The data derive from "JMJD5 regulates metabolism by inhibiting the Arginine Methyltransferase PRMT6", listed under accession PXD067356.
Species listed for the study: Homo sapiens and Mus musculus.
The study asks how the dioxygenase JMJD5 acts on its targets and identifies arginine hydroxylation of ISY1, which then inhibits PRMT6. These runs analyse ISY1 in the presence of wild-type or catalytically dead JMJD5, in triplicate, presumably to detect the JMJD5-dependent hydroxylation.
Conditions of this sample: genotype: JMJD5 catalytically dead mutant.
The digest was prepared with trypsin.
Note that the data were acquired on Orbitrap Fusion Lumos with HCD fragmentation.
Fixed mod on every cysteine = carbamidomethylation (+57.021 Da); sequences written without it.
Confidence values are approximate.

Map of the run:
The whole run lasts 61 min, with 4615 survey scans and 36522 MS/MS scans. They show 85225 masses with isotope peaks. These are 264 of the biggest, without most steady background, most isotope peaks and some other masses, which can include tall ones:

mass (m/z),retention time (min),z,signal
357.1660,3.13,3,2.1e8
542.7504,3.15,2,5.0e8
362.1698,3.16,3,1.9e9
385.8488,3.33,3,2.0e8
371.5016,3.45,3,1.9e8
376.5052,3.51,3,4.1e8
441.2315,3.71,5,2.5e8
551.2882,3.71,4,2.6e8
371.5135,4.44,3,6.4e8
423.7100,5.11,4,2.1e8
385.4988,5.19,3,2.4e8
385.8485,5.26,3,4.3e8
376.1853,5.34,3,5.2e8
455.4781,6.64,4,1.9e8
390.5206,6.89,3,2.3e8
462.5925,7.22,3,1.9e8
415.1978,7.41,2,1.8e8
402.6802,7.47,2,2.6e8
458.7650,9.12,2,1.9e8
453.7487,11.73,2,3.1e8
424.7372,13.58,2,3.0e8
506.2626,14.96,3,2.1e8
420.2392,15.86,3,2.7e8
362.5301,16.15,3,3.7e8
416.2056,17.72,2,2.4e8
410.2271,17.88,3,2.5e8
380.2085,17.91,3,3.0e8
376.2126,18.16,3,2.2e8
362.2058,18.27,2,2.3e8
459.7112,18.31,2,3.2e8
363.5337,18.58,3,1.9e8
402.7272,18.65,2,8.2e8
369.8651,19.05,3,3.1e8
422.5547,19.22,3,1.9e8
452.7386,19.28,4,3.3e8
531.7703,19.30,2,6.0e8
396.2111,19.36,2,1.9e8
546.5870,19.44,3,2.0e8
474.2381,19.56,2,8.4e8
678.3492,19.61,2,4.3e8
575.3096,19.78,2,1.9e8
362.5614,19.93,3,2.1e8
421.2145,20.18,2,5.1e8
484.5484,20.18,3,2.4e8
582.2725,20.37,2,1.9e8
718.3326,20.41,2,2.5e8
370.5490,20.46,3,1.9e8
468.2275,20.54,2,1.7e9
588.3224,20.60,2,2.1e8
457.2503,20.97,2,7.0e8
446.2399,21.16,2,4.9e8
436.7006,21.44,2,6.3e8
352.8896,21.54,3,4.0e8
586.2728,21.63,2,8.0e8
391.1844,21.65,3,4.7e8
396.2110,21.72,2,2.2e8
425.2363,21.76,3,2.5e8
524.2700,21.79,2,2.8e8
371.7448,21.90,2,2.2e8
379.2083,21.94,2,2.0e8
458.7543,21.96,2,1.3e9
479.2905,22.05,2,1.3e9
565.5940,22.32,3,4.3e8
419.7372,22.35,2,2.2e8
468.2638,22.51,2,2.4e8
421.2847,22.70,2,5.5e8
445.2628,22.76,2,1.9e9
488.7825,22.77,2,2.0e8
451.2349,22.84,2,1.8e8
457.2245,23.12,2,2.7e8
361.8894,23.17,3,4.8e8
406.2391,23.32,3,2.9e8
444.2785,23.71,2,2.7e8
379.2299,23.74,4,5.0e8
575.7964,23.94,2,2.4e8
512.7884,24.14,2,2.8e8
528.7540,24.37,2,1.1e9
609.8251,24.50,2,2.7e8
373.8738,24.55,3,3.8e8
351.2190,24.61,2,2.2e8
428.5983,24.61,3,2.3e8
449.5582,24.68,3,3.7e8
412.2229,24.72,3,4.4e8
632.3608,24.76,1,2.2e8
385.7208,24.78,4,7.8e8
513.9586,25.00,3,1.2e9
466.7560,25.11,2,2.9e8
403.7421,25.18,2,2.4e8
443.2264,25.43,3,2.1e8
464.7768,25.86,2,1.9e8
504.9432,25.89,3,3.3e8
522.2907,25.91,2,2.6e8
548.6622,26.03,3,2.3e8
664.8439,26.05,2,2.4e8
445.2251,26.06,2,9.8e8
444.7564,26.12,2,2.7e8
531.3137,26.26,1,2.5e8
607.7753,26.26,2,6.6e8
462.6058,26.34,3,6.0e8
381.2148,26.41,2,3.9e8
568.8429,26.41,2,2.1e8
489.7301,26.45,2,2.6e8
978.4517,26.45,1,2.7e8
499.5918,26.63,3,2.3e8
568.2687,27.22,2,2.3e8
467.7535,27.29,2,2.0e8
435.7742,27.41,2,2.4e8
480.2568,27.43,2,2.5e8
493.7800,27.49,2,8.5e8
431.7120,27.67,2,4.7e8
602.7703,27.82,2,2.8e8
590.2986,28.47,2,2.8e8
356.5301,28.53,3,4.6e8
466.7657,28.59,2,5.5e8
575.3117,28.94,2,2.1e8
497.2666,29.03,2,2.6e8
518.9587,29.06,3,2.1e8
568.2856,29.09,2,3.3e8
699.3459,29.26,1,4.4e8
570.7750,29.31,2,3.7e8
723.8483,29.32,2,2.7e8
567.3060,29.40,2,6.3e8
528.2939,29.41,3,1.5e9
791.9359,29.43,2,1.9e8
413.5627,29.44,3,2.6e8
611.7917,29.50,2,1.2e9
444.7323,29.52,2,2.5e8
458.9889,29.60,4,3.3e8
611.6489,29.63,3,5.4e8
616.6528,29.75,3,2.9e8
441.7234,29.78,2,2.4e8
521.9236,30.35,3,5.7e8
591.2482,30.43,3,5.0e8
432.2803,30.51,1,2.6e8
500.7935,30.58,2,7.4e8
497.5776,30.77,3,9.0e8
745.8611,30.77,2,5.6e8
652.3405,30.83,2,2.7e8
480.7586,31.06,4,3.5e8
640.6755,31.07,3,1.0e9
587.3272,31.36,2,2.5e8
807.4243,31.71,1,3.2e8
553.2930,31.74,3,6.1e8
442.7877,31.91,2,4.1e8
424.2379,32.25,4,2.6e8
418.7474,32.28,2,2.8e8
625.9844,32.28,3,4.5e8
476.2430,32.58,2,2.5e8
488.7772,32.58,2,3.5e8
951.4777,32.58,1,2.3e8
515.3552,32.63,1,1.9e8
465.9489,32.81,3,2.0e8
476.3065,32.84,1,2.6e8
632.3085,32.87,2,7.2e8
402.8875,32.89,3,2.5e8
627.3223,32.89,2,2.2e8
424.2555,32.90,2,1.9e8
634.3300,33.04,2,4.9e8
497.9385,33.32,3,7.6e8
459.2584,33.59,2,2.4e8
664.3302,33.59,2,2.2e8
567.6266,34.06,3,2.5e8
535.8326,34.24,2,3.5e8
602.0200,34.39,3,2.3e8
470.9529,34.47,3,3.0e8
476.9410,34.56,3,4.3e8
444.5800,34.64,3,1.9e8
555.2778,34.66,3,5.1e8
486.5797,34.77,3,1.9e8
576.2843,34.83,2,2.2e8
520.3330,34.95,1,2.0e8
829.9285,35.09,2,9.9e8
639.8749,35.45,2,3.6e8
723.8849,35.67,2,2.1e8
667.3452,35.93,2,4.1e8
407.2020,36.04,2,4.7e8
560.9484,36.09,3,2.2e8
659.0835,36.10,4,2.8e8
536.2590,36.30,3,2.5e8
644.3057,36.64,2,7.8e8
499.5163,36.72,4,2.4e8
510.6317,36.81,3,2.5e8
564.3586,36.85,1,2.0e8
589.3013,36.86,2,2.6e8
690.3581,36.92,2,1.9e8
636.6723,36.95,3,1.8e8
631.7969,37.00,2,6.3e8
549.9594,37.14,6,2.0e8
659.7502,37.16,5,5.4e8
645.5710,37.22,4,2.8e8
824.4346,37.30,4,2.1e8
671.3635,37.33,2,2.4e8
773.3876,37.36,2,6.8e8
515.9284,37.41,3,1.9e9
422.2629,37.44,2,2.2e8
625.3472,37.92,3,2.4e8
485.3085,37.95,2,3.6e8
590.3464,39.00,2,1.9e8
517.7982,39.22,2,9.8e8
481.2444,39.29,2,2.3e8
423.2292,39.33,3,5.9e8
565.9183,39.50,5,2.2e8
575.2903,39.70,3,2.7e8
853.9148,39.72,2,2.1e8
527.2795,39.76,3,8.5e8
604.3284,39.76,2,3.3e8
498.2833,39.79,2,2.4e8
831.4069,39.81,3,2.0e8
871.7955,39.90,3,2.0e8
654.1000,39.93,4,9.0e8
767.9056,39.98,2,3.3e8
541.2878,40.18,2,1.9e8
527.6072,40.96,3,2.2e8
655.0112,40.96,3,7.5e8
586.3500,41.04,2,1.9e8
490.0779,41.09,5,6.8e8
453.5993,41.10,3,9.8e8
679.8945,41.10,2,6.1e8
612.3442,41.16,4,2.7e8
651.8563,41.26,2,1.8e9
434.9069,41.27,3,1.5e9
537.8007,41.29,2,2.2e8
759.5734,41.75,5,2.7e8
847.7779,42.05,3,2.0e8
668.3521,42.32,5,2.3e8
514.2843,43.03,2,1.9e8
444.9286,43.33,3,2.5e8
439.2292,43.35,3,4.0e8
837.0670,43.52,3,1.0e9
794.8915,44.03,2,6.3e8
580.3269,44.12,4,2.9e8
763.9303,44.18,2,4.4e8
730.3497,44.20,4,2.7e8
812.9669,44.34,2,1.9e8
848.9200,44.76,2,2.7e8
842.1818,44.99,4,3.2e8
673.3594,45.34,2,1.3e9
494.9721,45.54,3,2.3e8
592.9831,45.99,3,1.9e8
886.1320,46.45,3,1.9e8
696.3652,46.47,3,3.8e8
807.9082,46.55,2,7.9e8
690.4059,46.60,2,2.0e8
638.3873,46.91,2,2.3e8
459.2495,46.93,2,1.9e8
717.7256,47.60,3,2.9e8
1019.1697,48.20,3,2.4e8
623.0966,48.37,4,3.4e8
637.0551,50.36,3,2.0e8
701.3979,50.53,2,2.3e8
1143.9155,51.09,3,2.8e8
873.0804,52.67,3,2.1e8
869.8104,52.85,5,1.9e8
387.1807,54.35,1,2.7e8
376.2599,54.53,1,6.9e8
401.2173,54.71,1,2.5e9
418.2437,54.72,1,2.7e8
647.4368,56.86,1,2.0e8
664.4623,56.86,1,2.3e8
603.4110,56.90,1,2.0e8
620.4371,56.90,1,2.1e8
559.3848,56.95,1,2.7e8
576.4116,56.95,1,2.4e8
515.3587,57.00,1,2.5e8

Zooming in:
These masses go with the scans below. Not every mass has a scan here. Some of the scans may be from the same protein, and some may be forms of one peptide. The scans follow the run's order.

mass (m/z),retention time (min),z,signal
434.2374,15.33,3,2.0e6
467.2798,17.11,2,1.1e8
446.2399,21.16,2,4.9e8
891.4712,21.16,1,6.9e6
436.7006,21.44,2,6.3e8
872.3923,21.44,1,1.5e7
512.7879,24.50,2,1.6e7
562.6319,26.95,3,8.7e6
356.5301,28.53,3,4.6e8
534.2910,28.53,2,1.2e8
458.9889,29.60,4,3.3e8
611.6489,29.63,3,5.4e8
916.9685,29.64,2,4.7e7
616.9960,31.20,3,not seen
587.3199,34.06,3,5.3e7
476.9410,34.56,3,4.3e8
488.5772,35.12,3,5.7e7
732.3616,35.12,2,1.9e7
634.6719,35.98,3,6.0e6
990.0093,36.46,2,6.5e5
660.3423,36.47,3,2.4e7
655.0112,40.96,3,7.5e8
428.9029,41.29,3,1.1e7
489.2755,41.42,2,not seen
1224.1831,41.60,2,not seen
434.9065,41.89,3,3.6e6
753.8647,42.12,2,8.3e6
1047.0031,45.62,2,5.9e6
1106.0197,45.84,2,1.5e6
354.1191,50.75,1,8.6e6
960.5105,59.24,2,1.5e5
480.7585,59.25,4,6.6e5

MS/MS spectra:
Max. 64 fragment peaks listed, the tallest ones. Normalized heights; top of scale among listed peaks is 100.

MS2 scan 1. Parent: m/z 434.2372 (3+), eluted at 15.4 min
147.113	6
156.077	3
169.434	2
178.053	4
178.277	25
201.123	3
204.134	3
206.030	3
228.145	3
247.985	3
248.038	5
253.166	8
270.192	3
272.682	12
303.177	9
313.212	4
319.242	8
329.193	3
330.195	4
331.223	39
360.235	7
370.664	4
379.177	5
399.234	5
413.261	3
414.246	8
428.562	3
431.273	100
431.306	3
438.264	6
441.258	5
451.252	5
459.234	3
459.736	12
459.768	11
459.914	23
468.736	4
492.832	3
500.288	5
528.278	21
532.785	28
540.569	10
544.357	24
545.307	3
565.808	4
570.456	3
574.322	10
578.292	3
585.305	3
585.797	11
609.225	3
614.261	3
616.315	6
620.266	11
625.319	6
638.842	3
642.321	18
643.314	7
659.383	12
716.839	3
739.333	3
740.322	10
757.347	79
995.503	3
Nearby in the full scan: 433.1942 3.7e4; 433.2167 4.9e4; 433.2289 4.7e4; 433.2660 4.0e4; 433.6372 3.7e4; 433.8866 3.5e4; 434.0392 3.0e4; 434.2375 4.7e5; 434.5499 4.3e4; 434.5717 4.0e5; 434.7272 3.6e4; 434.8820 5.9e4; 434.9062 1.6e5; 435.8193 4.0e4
Peptide call: LREENDIARGK (0.99)
From: Centrosomal protein of 55 kDa (CEP55, Q53EZ4)
Identified fragments: 147.113 y1 | 204.134 y2 | 360.235 y3 | 431.273 y4 | 544.357 y5 | 272.682 y5++ | 659.383 y6 | 330.195 y6++ | 270.192 b2 | 399.234 b3 | 528.278 b4 | 642.321 b5 | 757.347 b6 | 379.177 b6++ | 413.261 y4-H2O | 414.246 y4-NH3 | 585.305 y10-H2O++ | 585.797 y10-NH3++ | 253.166 b2-NH3 | 739.333 b6-H2O | 740.322 b6-NH3 | 370.664 b6-NH3++ | 428.562 p-NH3+++ | 228.145 AR internal

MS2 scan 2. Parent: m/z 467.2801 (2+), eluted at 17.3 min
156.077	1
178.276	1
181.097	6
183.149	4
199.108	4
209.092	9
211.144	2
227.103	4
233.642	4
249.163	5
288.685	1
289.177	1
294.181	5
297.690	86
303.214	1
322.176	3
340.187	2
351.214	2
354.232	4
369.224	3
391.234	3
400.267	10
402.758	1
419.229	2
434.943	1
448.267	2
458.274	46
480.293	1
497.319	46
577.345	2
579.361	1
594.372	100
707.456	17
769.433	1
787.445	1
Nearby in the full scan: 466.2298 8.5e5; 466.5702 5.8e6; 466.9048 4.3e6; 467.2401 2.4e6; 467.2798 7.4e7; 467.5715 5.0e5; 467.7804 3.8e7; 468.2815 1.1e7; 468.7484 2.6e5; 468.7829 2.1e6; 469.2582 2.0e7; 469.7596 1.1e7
Peptide call: EPLPPPRK (0.99)
From: Pre-mRNA-splicing factor ISY1 homolog (ISY1, Q9ULR0)
Identified fragments: 303.214 y2 | 400.267 y3 | 497.319 y4 | 249.163 y4++ | 594.372 y5 | 297.690 y5++ | 707.456 y6 | 354.232 y6++ | 402.758 y7++ | 227.103 b2 | 340.187 b3 | 787.445 b7 | 480.293 y4-NH3 | 577.345 y5-NH3 | 289.177 y5-NH3++ | 209.092 b2-H2O | 322.176 b3-H2O | 419.229 b4-H2O | 769.433 b7-H2O | 199.108 a2 | 458.274 p-H2O++ | 183.149 PL-CO internal | 211.144 PL internal | 351.214 PPR internal | 448.267 PPPR internal

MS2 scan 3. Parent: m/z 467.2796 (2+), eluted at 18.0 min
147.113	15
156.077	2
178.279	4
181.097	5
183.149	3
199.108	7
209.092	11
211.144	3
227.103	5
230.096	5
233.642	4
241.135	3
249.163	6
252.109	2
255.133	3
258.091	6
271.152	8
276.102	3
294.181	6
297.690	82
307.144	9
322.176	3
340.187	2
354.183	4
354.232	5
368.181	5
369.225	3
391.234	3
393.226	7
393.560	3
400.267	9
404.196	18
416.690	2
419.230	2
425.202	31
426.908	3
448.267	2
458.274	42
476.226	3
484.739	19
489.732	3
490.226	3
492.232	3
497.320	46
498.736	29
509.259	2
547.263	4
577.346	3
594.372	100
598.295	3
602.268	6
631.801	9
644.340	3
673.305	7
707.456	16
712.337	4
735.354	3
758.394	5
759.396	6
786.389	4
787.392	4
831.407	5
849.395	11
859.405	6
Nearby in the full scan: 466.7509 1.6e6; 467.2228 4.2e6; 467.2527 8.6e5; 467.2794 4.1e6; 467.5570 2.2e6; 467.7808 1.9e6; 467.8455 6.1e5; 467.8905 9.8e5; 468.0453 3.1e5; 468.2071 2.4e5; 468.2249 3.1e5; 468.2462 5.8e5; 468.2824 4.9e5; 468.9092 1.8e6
Same precursor as scan 2. Shared peaks include scan 2's b3, y3, y4, y4++, y5, y5++, y6 and y6++.
Peptide call: EPLPPPRK (0.99)
From: Pre-mRNA-splicing factor ISY1 homolog (ISY1, Q9ULR0)
Identified fragments: 147.113 y1 | 400.267 y3 | 497.320 y4 | 249.163 y4++ | 594.372 y5 | 297.690 y5++ | 707.456 y6 | 354.232 y6++ | 227.103 b2 | 340.187 b3 | 577.346 y5-NH3 | 209.092 b2-H2O | 322.176 b3-H2O | 419.230 b4-H2O | 199.108 a2 | 458.274 p-H2O++ | 183.149 PL-CO internal | 211.144 PL internal | 448.267 PPPR internal
Further peaks fit a co-eluting peptide: HNRTPENFPCK [z=3] - 252.109 b2 | 307.144 y2 | 404.196 y3 | 509.259 b4 | 735.354 b6 | 849.395 b7

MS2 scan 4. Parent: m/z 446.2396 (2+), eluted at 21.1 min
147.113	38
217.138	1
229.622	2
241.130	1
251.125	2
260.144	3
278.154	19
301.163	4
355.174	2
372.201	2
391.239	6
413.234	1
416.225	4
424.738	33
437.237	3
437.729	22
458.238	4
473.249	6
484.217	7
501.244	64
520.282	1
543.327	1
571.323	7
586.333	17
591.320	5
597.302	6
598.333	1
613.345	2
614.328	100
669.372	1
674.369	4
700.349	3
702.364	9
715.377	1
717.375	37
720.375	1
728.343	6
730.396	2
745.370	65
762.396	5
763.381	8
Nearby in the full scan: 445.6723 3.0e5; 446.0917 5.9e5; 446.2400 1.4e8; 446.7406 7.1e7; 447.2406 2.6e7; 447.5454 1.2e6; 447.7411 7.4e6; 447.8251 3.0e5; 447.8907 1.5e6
Peptide call: [Carbamyl]-TRAELMK (0.90)
From: Pre-mRNA-splicing factor ISY1 homolog (ISY1, Q9ULR0)
Identified fragments: 147.113 y1 | 278.154 y2 | 391.239 y3 | 520.282 y4 | 591.320 y5 | 301.163 b2 | 372.201 b3 | 501.244 b4 | 251.125 b4++ | 614.328 b5 | 745.370 b6 | 260.144 y2-H2O | 730.396 y6-NH3 | 355.174 b3-NH3 | 484.217 b4-NH3 | 597.302 b5-NH3 | 728.343 b6-NH3 | 473.249 a4 | 586.333 a5 | 717.375 a6 | 437.237 p-H2O++ | 437.729 p-NH3++

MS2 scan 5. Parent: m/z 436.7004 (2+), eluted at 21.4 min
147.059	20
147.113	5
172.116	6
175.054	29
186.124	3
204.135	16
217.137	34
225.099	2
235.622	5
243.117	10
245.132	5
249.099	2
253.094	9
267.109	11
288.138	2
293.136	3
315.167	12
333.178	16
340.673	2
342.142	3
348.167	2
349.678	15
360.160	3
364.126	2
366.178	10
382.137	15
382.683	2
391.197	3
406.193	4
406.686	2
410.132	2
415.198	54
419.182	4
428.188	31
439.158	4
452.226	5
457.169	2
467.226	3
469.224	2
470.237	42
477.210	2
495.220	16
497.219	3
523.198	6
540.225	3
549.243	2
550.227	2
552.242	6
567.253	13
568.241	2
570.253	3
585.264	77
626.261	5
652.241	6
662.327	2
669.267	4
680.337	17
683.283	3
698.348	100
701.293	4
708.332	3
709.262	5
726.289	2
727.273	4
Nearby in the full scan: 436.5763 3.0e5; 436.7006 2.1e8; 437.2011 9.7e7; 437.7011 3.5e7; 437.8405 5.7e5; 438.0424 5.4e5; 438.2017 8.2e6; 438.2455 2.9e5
Peptide call: [Carbamyl]-MLDHEGK (0.90)
From: Pre-mRNA-splicing factor ISY1 homolog (ISY1, Q9ULR0)
Identified fragments: 147.113 y1 | 204.135 y2 | 333.178 y3 | 470.237 y4 | 235.622 y4++ | 585.264 y5 | 293.136 y5++ | 698.348 y6 | 349.678 y6++ | 175.054 b1 | 288.138 b2 | 540.225 b4 | 669.267 b5 | 726.289 b6 | 186.124 y2-H2O | 315.167 y3-H2O | 452.226 y4-H2O | 567.253 y5-H2O | 568.241 y5-NH3 | 680.337 y6-H2O | 340.673 y6-H2O++ | 147.059 a1 | 428.188 p-NH3++ | 225.099 DH-CO internal | 249.099 HE-H2O internal | 253.094 DH internal | 267.109 HE internal | 364.126 DHE-H2O internal | 366.178 LDH internal | 382.137 DHE internal | 439.158 DHEG internal | 495.220 LDHE internal

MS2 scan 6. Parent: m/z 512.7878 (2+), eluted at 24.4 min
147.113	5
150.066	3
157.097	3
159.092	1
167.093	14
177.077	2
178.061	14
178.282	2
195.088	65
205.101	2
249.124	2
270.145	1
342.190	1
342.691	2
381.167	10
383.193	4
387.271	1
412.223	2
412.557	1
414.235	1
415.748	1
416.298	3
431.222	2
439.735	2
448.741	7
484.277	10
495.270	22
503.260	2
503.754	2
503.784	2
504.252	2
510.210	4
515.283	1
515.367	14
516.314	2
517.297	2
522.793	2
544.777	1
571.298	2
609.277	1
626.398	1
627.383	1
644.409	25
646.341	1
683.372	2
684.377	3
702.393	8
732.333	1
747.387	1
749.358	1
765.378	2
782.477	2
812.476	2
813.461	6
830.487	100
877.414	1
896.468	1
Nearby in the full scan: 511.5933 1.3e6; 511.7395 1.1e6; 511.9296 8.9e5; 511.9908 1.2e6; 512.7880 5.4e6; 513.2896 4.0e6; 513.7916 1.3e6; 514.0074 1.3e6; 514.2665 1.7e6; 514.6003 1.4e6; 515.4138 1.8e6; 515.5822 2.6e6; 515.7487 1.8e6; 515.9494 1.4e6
Peptide call: GHWEVRIK (0.99)
From: Pre-mRNA-splicing factor ISY1 homolog (ISY1, Q9ULR0)
Identified fragments: 147.113 y1 | 416.298 y3 | 515.367 y4 | 644.409 y5 | 830.487 y6 | 415.748 y6++ | 484.277 y7++ | 195.088 b2 | 381.167 b3 | 510.210 b4 | 609.277 b5 | 765.378 b6 | 383.193 b6++ | 439.735 b7++ | 626.398 y5-H2O | 627.383 y5-NH3 | 812.476 y6-H2O | 813.461 y6-NH3 | 177.077 b2-H2O | 431.222 b7-NH3++ | 167.093 a2 | 503.784 p-H2O++ | 571.298 WEVR internal | 159.092 imm. W

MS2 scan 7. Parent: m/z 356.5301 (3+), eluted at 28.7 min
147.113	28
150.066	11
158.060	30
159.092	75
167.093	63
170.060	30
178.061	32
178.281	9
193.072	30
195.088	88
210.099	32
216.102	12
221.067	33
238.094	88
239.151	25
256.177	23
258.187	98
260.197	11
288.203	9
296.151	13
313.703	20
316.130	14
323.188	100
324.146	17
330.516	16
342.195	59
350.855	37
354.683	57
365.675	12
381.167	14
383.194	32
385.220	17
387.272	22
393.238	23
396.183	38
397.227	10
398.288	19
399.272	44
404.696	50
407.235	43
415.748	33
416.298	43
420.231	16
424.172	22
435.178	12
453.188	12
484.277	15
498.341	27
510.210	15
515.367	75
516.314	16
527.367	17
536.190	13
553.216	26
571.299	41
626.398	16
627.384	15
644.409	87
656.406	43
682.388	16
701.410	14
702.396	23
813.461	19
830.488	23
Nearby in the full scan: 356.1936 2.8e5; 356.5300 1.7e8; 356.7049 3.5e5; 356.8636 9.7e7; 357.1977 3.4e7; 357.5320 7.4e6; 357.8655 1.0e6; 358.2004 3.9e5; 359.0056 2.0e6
Compared with scan 6, the neutral mass is about 43.01 Da heavier. Recurring here: scan 6's y1, y3, y4, y5, y6, y6++ and y7++. Moved by the same mass, divided by the ion's charge: scan 6's b2 to 238.094, b3 to 424.172, b4 to 553.216, b6++ to 404.696.
Peptide call: [Carbamyl]-GHWEVRIK (0.90)
From: Pre-mRNA-splicing factor ISY1 homolog (ISY1, Q9ULR0)
Identified fragments: 147.113 y1 | 260.197 y2 | 416.298 y3 | 515.367 y4 | 258.187 y4++ | 644.409 y5 | 830.488 y6 | 415.748 y6++ | 484.277 y7++ | 323.188 y7+++ | 238.094 b2 | 424.172 b3 | 553.216 b4 | 404.696 b6++ | 398.288 y3-H2O | 399.272 y3-NH3 | 498.341 y4-NH3 | 626.398 y5-H2O | 627.384 y5-NH3 | 313.703 y5-H2O++ | 813.461 y6-NH3 | 407.235 y6-NH3++ | 210.099 a2 | 396.183 a3 | 350.855 p-NH3+++ | 256.177 VR internal | 296.151 HW-CO internal | 316.130 WE internal | 324.146 HW internal | 385.220 EVR internal | 435.178 HWE-H2O internal | 453.188 HWE internal | 571.299 WEVR internal | 159.092 imm. W

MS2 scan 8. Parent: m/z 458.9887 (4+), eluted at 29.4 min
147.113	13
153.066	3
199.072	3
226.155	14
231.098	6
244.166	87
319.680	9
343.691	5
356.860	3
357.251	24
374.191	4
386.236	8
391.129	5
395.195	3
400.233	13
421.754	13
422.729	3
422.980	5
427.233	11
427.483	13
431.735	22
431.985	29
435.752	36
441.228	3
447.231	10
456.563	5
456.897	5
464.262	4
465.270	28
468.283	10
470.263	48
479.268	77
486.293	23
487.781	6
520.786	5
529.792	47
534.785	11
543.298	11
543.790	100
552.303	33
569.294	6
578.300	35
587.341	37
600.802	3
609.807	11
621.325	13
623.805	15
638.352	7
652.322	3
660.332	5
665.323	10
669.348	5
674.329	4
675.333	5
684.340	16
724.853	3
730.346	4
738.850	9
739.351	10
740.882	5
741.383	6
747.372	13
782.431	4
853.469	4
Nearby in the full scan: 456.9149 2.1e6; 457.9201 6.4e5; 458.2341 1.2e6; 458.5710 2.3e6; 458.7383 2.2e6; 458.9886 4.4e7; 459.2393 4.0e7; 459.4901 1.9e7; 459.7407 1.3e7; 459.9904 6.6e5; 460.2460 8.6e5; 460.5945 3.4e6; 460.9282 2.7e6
Peptide call: ERRPFLASECTELPK (0.99)
From: Pre-mRNA-splicing factor ISY1 homolog (ISY1, Q9ULR0)
Identified fragments: 147.113 y1 | 244.166 y2 | 357.251 y3 | 486.293 y4 | 587.341 y5 | 747.372 y6 | 374.191 y6++ | 343.691 b5++ | 400.233 b6++ | 435.752 b7++ | 479.268 b8++ | 543.790 b9++ | 623.805 b10++ | 674.329 b11++ | 738.850 b12++ | 226.155 y2-H2O | 468.283 y4-H2O | 730.346 y6-NH3 | 669.348 b5-NH3 | 782.431 b6-NH3 | 853.469 b7-NH3 | 470.263 b8-H2O++ | 534.785 b9-H2O++ | 665.323 b11-H2O++ | 231.098 TE internal | 391.129 ECT internal | 739.351 b12++ isotope

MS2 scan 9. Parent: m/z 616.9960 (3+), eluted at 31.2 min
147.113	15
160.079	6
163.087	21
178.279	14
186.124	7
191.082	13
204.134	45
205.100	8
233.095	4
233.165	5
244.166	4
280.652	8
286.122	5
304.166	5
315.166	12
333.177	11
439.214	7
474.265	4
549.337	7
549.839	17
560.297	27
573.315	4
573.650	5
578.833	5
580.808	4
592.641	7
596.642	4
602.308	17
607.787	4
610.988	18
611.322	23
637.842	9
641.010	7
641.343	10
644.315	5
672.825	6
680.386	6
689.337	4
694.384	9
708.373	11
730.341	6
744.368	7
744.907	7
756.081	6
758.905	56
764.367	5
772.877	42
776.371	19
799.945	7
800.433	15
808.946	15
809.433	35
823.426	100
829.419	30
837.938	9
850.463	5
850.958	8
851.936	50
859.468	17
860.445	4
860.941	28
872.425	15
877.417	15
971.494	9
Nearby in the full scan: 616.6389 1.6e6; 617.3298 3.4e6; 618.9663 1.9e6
Peptide call: MTALARFRQAQLEEGK (0.99)
From: Pre-mRNA-splicing factor ISY1 homolog (ISY1, Q9ULR0)
Identified fragments: 147.113 y1 | 204.134 y2 | 333.177 y3 | 808.946 y14++ | 859.468 y15++ | 573.315 y15+++ | 233.095 b2 | 474.265 b8++ | 637.842 b11++ | 694.384 b12++ | 758.905 b13++ | 823.426 b14++ | 851.936 b15++ | 186.124 y2-H2O | 315.166 y3-H2O | 708.373 y12-NH3++ | 799.945 y14-H2O++ | 800.433 y14-NH3++ | 850.463 y15-H2O++ | 850.958 y15-NH3++ | 286.122 b3-H2O | 205.100 a2 | 610.988 p-H2O+++ | 611.322 p-NH3+++ | 573.650 y15+++ isotope

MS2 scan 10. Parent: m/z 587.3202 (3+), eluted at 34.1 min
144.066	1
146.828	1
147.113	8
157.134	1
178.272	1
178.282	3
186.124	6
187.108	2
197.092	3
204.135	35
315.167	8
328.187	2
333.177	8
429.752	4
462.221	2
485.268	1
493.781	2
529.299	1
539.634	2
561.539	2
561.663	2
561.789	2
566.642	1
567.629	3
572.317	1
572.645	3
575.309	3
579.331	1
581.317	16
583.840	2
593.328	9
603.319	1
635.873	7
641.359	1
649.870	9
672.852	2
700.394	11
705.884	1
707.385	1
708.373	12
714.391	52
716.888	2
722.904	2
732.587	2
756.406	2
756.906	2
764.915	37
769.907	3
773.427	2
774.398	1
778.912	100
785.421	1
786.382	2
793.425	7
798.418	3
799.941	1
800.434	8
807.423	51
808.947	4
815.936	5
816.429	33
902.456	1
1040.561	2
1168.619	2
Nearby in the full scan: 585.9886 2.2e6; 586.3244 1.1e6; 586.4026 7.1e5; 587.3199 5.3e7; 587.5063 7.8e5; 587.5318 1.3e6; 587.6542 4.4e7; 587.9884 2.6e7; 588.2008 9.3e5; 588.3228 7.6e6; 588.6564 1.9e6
Compared with scan 9, the neutral mass is about 89.03 Da lighter. The peaks in common include that scan's y1, y2, y3 and y14++. Moved by the same mass, divided by the ion's charge: scan 9's b2 to 144.066 (b1 here), b8++ to 429.752 (b7++ here), b11++ to 593.328 (b10++ here), b12++ to 649.870 (b11++ here), b13++ to 714.391 (b12++ here).
Peptide call: [Acetyl]-TALARFRQAQLEEGK (0.99)
From: Pre-mRNA-splicing factor ISY1 homolog (ISY1, Q9ULR0)
Identified fragments: 147.113 y1 | 204.135 y2 | 333.177 y3 | 462.221 y4 | 575.309 y5 | 774.398 y7 | 902.456 y8 | 603.319 y10++ | 716.888 y12++ | 773.427 y13++ | 808.947 y14++ | 539.634 y14+++ | 144.066 b1 | 328.187 b3 | 429.752 b7++ | 493.781 b8++ | 529.299 b9++ | 593.328 b10++ | 649.870 b11++ | 714.391 b12++ | 778.912 b13++ | 807.423 b14++ | 186.124 y2-H2O | 315.167 y3-H2O | 672.852 y11-NH3++ | 708.373 y12-NH3++ | 764.915 y13-NH3++ | 799.941 y14-H2O++ | 800.434 y14-NH3++ | 197.092 b2-H2O | 485.268 b8-NH3++ | 1040.561 b9-NH3 | 1168.619 b10-NH3 | 641.359 b11-NH3++ | 705.884 b12-NH3++ | 769.907 b13-H2O++ | 798.418 b14-H2O++ | 187.108 a2 | 581.317 p-H2O+++

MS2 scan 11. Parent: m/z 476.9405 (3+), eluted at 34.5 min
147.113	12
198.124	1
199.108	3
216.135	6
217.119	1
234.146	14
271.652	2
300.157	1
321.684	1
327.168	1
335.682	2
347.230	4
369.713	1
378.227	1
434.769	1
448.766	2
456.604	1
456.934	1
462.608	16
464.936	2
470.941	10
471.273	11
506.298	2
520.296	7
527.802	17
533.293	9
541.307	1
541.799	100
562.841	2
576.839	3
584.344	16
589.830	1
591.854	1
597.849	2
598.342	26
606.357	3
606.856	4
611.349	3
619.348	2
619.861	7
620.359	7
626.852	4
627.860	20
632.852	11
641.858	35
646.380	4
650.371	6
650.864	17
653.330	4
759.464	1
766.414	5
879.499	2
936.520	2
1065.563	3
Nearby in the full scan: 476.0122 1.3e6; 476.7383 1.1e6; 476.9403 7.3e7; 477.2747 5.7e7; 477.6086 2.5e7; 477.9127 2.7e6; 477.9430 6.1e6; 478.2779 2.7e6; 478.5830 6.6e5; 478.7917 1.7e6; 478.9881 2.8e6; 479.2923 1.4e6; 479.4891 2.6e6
Peptide call: [Carbamyl]-WRRQIIGEISK (0.65); else something else (0.35)
From: Pre-mRNA-splicing factor ISY1 homolog (ISY1, Q9ULR0), if the peptide is right
Identified fragments: 147.113 y1 | 234.146 y2 | 347.230 y3 | 533.293 y5 | 646.380 y6 | 759.464 y7 | 271.652 b3++ | 335.682 b4++ | 448.766 b6++ | 541.799 b8++ | 598.342 b9++ | 641.858 b10++ | 216.135 y2-H2O | 217.119 y2-NH3 | 591.854 y10-NH3++ | 653.330 b4-NH3 | 327.168 b4-NH3++ | 766.414 b5-NH3 | 879.499 b6-NH3 | 936.520 b7-NH3 | 1065.563 b8-NH3 | 589.830 b9-NH3++ | 632.852 b10-H2O++ | 470.941 p-H2O+++ | 300.157 IGE internal | 471.273 p-H2O+++ isotope

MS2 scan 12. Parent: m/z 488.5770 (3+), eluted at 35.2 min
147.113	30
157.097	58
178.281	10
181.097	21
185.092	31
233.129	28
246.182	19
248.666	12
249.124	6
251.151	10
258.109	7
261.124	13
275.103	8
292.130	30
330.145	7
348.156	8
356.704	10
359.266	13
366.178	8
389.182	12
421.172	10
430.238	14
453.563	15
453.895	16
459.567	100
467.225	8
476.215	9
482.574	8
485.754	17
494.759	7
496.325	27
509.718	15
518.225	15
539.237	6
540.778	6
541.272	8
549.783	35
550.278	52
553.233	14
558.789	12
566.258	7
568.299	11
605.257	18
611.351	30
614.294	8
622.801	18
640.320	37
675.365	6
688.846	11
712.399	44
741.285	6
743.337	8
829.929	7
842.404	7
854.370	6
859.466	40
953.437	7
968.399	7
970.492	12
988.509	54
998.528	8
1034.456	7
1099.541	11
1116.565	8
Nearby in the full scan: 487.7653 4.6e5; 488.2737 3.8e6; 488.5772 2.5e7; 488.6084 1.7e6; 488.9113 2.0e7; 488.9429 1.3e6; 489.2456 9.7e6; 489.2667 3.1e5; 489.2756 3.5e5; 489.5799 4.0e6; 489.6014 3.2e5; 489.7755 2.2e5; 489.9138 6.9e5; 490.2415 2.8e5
Peptide call: SPYQEFTDHLVK (0.99)
From: Small ribosomal subunit protein uS5 (RPS2, P15880)
Identified fragments: 147.113 y1 | 246.182 y2 | 359.266 y3 | 496.325 y4 | 248.666 y4++ | 611.351 y5 | 712.399 y6 | 356.704 y6++ | 859.466 y7 | 430.238 y7++ | 988.509 y8 | 494.759 y8++ | 1116.565 y9 | 558.789 y9++ | 640.320 y10++ | 688.846 y11++ | 459.567 y11+++ | 185.092 b2 | 348.156 b3 | 476.215 b4 | 605.257 b5 | 968.399 b8 | 553.233 b9++ | 970.492 y8-H2O | 485.754 y8-H2O++ | 1099.541 y9-NH3 | 549.783 y9-H2O++ | 550.278 y9-NH3++ | 330.145 b3-H2O | 157.097 a2 | 482.574 p-H2O+++ | 233.129 PY-CO internal | 249.124 FT internal | 251.151 HL internal | 258.109 QE internal | 261.124 PY internal | 292.130 YQ internal | 366.178 DHL internal | 389.182 PYQ internal | 421.172 YQE internal | 467.225 TDHL internal | 518.225 PYQE internal

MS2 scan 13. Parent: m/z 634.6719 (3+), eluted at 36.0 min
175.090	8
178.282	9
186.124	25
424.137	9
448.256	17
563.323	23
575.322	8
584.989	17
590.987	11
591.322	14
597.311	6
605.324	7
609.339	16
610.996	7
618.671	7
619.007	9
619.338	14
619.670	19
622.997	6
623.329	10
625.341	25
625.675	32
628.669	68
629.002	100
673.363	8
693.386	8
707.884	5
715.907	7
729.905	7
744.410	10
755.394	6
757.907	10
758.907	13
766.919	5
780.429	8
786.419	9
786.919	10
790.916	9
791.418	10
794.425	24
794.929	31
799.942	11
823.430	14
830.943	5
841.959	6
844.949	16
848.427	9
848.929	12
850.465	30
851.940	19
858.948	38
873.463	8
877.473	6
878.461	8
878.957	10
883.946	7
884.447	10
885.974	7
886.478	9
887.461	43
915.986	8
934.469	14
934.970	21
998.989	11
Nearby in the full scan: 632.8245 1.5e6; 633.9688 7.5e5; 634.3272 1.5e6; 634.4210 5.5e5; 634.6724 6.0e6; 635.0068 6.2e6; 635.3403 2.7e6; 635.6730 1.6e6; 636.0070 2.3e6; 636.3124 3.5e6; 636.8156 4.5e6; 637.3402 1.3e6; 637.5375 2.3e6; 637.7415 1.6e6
Peptide call: not identified

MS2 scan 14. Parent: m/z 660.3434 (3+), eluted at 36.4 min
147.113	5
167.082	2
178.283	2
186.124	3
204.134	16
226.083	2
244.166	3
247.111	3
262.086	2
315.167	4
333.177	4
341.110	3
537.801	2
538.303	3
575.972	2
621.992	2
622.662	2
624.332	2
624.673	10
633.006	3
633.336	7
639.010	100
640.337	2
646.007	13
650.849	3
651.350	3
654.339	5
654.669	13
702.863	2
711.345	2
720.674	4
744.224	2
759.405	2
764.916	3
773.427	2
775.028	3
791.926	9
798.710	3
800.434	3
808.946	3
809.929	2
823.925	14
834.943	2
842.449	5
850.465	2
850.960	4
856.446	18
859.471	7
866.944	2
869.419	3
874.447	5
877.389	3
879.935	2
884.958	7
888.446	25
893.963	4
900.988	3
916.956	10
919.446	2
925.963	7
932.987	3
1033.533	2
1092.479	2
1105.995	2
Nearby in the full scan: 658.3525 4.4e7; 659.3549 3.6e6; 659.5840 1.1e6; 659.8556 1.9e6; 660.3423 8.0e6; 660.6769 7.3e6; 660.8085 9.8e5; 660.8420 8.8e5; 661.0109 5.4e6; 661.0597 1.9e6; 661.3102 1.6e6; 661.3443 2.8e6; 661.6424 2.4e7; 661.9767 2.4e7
Relative to scan 9, this peptide measures about 130.04 Da heavier. Shared peaks include scan 9's y1, y2, y3, y14++ and y15++. Shifted by that mass, divided by the ion's charge: that scan's b11++ to 702.863 (b12++ here), b12++ to 759.405 (b13++ here), b13++ to 823.925 (b14++ here), b14++ to 888.446 (b15++ here), b15++ to 916.956 (b16++ here).
Peptide call: [Carbamyl]-AM[Oxidation]TALARFRQAQLEEGK (0.85); else something else (0.15)
From: Pre-mRNA-splicing factor ISY1 homolog (ISY1, Q9ULR0)
Identified fragments: 147.113 y1 | 204.134 y2 | 333.177 y3 | 773.427 y13++ | 808.946 y14++ | 859.471 y15++ | 932.987 y16++ | 262.086 b2 | 702.863 b12++ | 759.405 b13++ | 823.925 b14++ | 888.446 b15++ | 916.956 b16++ | 186.124 y2-H2O | 315.167 y3-H2O | 764.916 y13-NH3++ | 800.434 y14-NH3++ | 850.465 y15-H2O++ | 850.960 y15-NH3++ | 900.988 y16-CH4SO++ | 879.935 b15-NH3++ | 639.010 p-CH4SO+++ | 654.339 p-H2O+++ | 654.669 p-NH3+++

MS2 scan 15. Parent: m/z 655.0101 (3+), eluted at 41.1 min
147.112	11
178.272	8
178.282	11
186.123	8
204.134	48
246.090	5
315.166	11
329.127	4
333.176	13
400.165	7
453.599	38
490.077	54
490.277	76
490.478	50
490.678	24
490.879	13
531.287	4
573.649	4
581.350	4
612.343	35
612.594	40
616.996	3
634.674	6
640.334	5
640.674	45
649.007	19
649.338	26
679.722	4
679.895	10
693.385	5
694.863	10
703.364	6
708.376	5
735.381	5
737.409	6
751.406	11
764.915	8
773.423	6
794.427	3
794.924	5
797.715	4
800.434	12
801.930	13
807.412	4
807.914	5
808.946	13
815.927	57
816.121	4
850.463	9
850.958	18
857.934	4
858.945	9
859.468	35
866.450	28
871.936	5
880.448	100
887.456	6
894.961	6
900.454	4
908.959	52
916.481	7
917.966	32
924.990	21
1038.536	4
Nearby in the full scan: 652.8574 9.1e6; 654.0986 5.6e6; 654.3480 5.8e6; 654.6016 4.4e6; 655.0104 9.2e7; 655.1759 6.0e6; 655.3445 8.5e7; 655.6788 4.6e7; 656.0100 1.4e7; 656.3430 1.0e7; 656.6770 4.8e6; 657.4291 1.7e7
Compared with scan 14, the neutral mass is about 16.00 Da lighter. Shared peaks include scan 14's y1, y2, y3, y13++, y14++ and y15++. Shifted by that mass, divided by the ion's charge: that scan's b2 to 246.090, b12++ to 694.863, b13++ to 751.406, b14++ to 815.927, b15++ to 880.448.
Peptide call: [Carbamyl]-AMTALARFRQAQLEEGK (0.80); else something else (0.20)
From: Pre-mRNA-splicing factor ISY1 homolog (ISY1, Q9ULR0), if the peptide is right
Identified fragments: 147.112 y1 | 204.134 y2 | 333.176 y3 | 703.364 y6 | 773.423 y13++ | 808.946 y14++ | 859.468 y15++ | 924.990 y16++ | 616.996 y16+++ | 246.090 b2 | 531.287 b9++ | 694.863 b12++ | 751.406 b13++ | 815.927 b14++ | 880.448 b15++ | 908.959 b16++ | 186.123 y2-H2O | 315.166 y3-H2O | 708.376 y12-NH3++ | 764.915 y13-NH3++ | 800.434 y14-NH3++ | 850.463 y15-H2O++ | 850.958 y15-NH3++ | 916.481 y16-NH3++ | 329.127 b3-H2O | 400.165 b4-H2O | 887.456 b8-H2O | 807.412 b14-NH3++ | 871.936 b15-NH3++ | 900.454 b16-NH3++ | 649.007 p-H2O+++ | 649.338 p-NH3+++ | 807.914 b14-NH3++ isotope

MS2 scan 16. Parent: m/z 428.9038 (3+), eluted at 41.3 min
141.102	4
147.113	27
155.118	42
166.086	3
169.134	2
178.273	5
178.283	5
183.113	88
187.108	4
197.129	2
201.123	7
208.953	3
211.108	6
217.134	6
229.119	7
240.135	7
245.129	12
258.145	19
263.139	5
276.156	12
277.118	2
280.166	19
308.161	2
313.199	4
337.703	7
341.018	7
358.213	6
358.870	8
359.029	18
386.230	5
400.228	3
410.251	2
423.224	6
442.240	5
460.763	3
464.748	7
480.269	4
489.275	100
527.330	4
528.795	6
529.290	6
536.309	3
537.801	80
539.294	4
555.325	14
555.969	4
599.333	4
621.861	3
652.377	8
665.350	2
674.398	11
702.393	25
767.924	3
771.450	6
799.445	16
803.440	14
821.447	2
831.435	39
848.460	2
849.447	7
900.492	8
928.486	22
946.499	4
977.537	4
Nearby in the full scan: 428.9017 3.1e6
Peptide call: D[Dehydrated]LPGVRELFEK (0.85); else something else (0.15)
From: Pre-mRNA-splicing factor ISY1 homolog (ISY1, Q9ULR0)
Identified fragments: 147.113 y1 | 276.156 y2 | 423.224 y3 | 536.309 y4 | 665.350 y5 | 821.447 y6 | 460.763 y7++ | 977.537 y8 | 489.275 y8++ | 537.801 y9++ | 358.870 y9+++ | 211.108 b2 | 308.161 b3 | 258.145 y2-H2O | 803.440 y6-H2O | 480.269 y8-H2O++ | 528.795 y9-H2O++ | 529.290 y9-NH3++ | 183.113 a2 | 280.166 a3 | 277.118 FE internal | 313.199 GVR internal | 410.251 PGVR internal | 442.240 GVRE internal | 539.294 PGVRE internal | 652.377 PGVREL internal

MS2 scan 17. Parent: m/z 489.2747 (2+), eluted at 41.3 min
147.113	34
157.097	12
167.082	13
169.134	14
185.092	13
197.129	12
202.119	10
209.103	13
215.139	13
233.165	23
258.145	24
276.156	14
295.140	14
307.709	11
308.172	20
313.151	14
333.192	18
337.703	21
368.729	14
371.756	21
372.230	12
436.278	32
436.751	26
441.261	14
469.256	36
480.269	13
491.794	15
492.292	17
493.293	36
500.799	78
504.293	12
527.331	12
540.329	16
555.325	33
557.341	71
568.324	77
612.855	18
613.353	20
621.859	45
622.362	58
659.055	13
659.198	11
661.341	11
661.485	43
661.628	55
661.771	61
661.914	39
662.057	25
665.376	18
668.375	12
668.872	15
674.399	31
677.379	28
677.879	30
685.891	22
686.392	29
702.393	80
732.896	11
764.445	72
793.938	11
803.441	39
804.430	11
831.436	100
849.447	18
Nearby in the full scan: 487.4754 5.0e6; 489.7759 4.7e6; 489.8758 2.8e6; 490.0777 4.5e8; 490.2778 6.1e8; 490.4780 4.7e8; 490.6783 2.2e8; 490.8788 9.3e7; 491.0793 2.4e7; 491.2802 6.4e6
Peptide call: GVRELFEK (0.95)
From: Pre-mRNA-splicing factor ISY1 homolog (ISY1, Q9ULR0)
Identified fragments: 147.113 y1 | 276.156 y2 | 157.097 b2 | 555.325 b5 | 702.393 b6 | 831.436 b7 | 258.145 y2-H2O | 803.441 y6-H2O | 804.430 y6-NH3 | 527.331 a5 | 674.399 a6 | 480.269 p-H2O++

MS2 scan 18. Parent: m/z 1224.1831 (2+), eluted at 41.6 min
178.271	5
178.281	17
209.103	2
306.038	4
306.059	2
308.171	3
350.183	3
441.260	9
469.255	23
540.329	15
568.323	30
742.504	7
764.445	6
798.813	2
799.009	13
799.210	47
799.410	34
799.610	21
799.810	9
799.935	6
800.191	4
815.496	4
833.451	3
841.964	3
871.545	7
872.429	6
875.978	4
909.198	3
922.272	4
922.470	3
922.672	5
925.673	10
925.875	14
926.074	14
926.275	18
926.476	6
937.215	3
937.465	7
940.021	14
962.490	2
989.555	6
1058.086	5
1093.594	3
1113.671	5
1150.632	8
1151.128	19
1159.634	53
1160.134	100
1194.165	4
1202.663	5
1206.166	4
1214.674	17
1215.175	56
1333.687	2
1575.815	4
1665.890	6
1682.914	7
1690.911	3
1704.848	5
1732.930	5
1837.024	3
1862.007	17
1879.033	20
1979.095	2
Peptide call: FIAHVPVPSQQEIEEALVRRK as its M+1 isotope (0.90)
From: Pre-mRNA-splicing factor ISY1 homolog (ISY1, Q9ULR0)
Identified fragments: 742.504 y6 | 871.545 y7 | 1113.671 y9 | 1682.914 y14 | 841.964 y14++ | 1879.033 y16 | 940.021 y16++ | 989.555 y17++ | 1058.086 y18++ | 1093.594 y19++ | 469.255 b4 | 568.323 b5 | 764.445 b7 | 1333.687 b12 | 1575.815 b14 | 1704.848 b15 | 1150.632 b20++ | 1665.890 y14-NH3 | 833.451 y14-NH3++ | 1862.007 y16-NH3 | 441.260 a4 | 540.329 a5 | 1214.674 p-H2O++ | 1215.175 p-NH3++ | 308.171 AHV internal | 1151.128 b20++ isotope

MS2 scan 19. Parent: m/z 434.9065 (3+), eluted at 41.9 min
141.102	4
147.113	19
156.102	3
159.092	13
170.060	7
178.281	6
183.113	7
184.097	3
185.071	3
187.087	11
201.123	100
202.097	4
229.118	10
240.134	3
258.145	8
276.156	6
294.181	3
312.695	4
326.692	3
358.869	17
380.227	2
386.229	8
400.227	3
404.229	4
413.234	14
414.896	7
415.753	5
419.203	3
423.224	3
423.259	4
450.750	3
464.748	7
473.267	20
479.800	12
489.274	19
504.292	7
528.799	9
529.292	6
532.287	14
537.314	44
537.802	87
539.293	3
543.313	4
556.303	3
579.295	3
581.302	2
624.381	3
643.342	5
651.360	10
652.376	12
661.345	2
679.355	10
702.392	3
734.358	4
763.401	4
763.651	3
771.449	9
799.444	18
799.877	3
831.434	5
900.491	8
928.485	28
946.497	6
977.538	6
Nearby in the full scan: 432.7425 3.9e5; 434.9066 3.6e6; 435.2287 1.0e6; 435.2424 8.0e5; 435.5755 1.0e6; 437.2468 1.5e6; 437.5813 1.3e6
Compared with scan 16, this peptide measures about 18.01 Da heavier. The peaks in common include scan 16's y1, y2, y3, y8, y8++, y9++ and y9+++. Shifted by that mass: scan 16's b2 to 229.118.
Peptide call: DLPGVRELFEK (0.99)
From: Pre-mRNA-splicing factor ISY1 homolog (ISY1, Q9ULR0)
Identified fragments: 147.113 y1 | 276.156 y2 | 423.224 y3 | 977.538 y8 | 489.274 y8++ | 537.802 y9++ | 358.869 y9+++ | 229.118 b2 | 258.145 y2-H2O | 528.799 y9-H2O++ | 529.292 y9-NH3++ | 201.123 a2 | 539.293 PGVRE internal | 652.376 PGVREL internal

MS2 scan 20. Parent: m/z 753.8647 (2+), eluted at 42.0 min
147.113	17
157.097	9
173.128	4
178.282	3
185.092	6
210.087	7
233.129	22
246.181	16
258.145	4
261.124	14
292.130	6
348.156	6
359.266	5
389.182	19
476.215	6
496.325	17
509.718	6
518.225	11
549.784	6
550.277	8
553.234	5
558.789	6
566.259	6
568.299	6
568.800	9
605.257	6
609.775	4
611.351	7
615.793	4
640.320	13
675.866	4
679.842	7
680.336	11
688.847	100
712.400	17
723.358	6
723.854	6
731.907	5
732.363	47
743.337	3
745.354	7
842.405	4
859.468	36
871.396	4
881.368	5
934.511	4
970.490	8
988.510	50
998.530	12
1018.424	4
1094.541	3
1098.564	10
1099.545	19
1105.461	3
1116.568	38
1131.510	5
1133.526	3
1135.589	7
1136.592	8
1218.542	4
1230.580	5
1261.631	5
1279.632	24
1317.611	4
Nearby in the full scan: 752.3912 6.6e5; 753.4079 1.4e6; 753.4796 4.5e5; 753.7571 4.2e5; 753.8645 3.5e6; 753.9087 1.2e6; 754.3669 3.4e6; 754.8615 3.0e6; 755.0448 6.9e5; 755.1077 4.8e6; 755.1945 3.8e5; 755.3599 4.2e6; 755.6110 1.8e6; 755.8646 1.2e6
Compared with scan 12, the neutral mass is about 43.01 Da heavier. The peaks in common include that scan's y5, y6, y7, y8, y9, y9++, y10++ and y11++.
Peptide call: [Carbamyl]-SPYQEFTDHLVK (0.90)
From: Small ribosomal subunit protein uS5 (RPS2, P15880)
Identified fragments: 147.113 y1 | 246.181 y2 | 359.266 y3 | 496.325 y4 | 611.351 y5 | 712.400 y6 | 859.468 y7 | 988.510 y8 | 1116.568 y9 | 558.789 y9++ | 1279.632 y10 | 640.320 y10++ | 688.847 y11++ | 1098.564 y9-H2O | 1099.545 y9-NH3 | 549.784 y9-H2O++ | 550.277 y9-NH3++ | 1261.631 y10-H2O | 679.842 y11-H2O++ | 680.336 y11-NH3++ | 210.087 b2-H2O | 745.354 p-NH3++ | 233.129 PY-CO internal | 261.124 PY internal | 292.130 YQ internal | 389.182 PYQ internal | 518.225 PYQE internal

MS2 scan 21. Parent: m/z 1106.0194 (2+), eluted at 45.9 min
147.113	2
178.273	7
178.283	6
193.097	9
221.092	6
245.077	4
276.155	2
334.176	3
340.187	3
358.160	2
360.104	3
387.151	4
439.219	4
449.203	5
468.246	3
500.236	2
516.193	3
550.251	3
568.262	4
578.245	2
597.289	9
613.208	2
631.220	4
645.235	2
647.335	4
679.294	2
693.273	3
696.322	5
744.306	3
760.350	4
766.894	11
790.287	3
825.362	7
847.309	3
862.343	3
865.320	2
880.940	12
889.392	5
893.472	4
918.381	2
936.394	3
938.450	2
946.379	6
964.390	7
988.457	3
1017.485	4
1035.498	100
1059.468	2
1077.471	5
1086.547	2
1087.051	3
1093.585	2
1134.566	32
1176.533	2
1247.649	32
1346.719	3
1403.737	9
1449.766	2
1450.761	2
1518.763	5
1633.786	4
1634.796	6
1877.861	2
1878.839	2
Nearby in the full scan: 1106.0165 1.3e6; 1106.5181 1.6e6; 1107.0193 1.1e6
Peptide call: GYLDEDDGVIVPLEQEYEK (0.99)
From: Pre-mRNA-splicing factor ISY1 homolog (ISY1, Q9ULR0)
Identified fragments: 147.113 y1 | 276.155 y2 | 439.219 y3 | 568.262 y4 | 696.322 y5 | 825.362 y6 | 938.450 y7 | 1035.498 y8 | 1134.566 y9 | 1247.649 y10 | 1346.719 y11 | 1403.737 y12 | 1518.763 y13 | 1633.786 y14 | 1877.861 y16 | 221.092 b2 | 334.176 b3 | 449.203 b4 | 578.245 b5 | 693.273 b6 | 865.320 b8 | 964.390 b9 | 1077.471 b10 | 1176.533 b11 | 550.251 y4-H2O | 679.294 y5-NH3 | 1017.485 y8-H2O | 790.287 b7-H2O | 847.309 b8-H2O | 946.379 b9-H2O | 1059.468 b10-H2O | 193.097 a2 | 936.394 a9 | 245.077 DE internal | 340.187 PLE internal | 358.160 LDE internal | 360.104 DED internal | 387.151 EQE internal | 468.246 PLEQ internal | 500.236 LEQE internal | 597.289 PLEQE internal | 760.350 PLEQEY internal | 1634.796 y14 isotope

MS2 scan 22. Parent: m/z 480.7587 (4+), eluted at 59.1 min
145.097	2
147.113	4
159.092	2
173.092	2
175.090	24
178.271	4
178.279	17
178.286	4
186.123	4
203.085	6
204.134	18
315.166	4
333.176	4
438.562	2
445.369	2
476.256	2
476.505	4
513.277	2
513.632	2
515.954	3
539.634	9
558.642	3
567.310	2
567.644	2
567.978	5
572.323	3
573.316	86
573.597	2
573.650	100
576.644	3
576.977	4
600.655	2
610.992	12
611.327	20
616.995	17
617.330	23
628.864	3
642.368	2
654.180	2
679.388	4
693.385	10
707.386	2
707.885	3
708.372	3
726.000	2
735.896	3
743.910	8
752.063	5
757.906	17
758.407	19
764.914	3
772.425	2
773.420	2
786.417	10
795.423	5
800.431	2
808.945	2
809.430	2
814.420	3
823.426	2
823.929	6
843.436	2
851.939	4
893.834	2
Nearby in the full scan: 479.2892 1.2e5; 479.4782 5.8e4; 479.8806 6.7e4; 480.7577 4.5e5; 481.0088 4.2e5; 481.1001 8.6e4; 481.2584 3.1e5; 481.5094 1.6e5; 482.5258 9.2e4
Relative to scan 9, this peptide measures about 71.04 Da heavier. The peaks in common include that scan's y1, y2, y3, y14++ and y15+++.
Peptide call: AMTALARFRQAQLEEGK (0.90)
From: Pre-mRNA-splicing factor ISY1 homolog (ISY1, Q9ULR0)
Identified fragments: 147.113 y1 | 204.134 y2 | 333.176 y3 | 773.420 y13++ | 515.954 y13+++ | 808.945 y14++ | 539.634 y14+++ | 573.316 y15+++ | 616.995 y16+++ | 203.085 b2 | 186.123 y2-H2O | 315.166 y3-H2O | 707.885 y12-H2O++ | 708.372 y12-NH3++ | 764.914 y13-NH3++ | 800.431 y14-NH3++ | 175.090 a2 | 476.256 p-H2O++++ | 476.505 p-NH3++++ | 573.650 y15+++ isotope | 617.330 y16+++ isotope

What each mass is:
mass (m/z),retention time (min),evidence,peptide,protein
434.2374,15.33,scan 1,LREENDIARGK,CEP55
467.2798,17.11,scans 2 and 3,EPLPPPRK,ISY1
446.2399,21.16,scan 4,[Carbamyl]-TRAELMK,ISY1
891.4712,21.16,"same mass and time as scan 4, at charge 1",[Carbamyl]-TRAELMK,ISY1
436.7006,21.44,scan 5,[Carbamyl]-MLDHEGK,ISY1
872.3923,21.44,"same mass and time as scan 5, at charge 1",[Carbamyl]-MLDHEGK,ISY1
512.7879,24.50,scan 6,GHWEVRIK,ISY1
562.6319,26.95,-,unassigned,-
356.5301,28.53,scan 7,[Carbamyl]-GHWEVRIK,ISY1
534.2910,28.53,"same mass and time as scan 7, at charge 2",[Carbamyl]-GHWEVRIK,ISY1
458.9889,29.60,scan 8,ERRPFLASECTELPK,ISY1
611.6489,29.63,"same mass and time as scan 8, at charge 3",ERRPFLASECTELPK,ISY1
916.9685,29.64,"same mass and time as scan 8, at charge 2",ERRPFLASECTELPK,ISY1
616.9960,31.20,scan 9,MTALARFRQAQLEEGK,ISY1
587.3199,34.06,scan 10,[Acetyl]-TALARFRQAQLEEGK,ISY1
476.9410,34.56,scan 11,[Carbamyl]-WRRQIIGEISK (uncertain),"ISY1, if the peptide is right"
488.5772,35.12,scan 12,SPYQEFTDHLVK,RPS2
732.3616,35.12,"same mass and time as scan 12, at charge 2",SPYQEFTDHLVK,RPS2
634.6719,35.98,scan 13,unassigned,-
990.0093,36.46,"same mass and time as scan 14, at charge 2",[Carbamyl]-AM[Oxidation]TALARFRQAQLEEGK,ISY1
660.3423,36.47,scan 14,[Carbamyl]-AM[Oxidation]TALARFRQAQLEEGK,ISY1
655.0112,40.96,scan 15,[Carbamyl]-AMTALARFRQAQLEEGK (uncertain),"ISY1, if the peptide is right"
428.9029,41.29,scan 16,D[Dehydrated]LPGVRELFEK,ISY1
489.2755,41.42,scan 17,GVRELFEK,ISY1
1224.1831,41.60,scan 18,FIAHVPVPSQQEIEEALVRRK as its M+1 isotope,ISY1
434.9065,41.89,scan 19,DLPGVRELFEK,ISY1
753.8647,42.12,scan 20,[Carbamyl]-SPYQEFTDHLVK,RPS2
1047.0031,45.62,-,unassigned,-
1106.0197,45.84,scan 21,GYLDEDDGVIVPLEQEYEK,ISY1
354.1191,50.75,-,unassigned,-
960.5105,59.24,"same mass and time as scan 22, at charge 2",AMTALARFRQAQLEEGK,ISY1
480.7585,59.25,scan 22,AMTALARFRQAQLEEGK,ISY1

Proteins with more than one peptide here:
- Scans 2, 3, 4, 5, 6, 7, 8, 9, 10, 14, 16, 17, 18, 19, 21 and 22: 12 peptides of Pre-mRNA-splicing factor ISY1 homolog (ISY1, Q9ULR0). These scans cover residues 8-24, 27-41, 85-92, 106-112, 128-153, 161-179 and 239-259 of its 285 residues. Scans 11 and 15 may belong here too.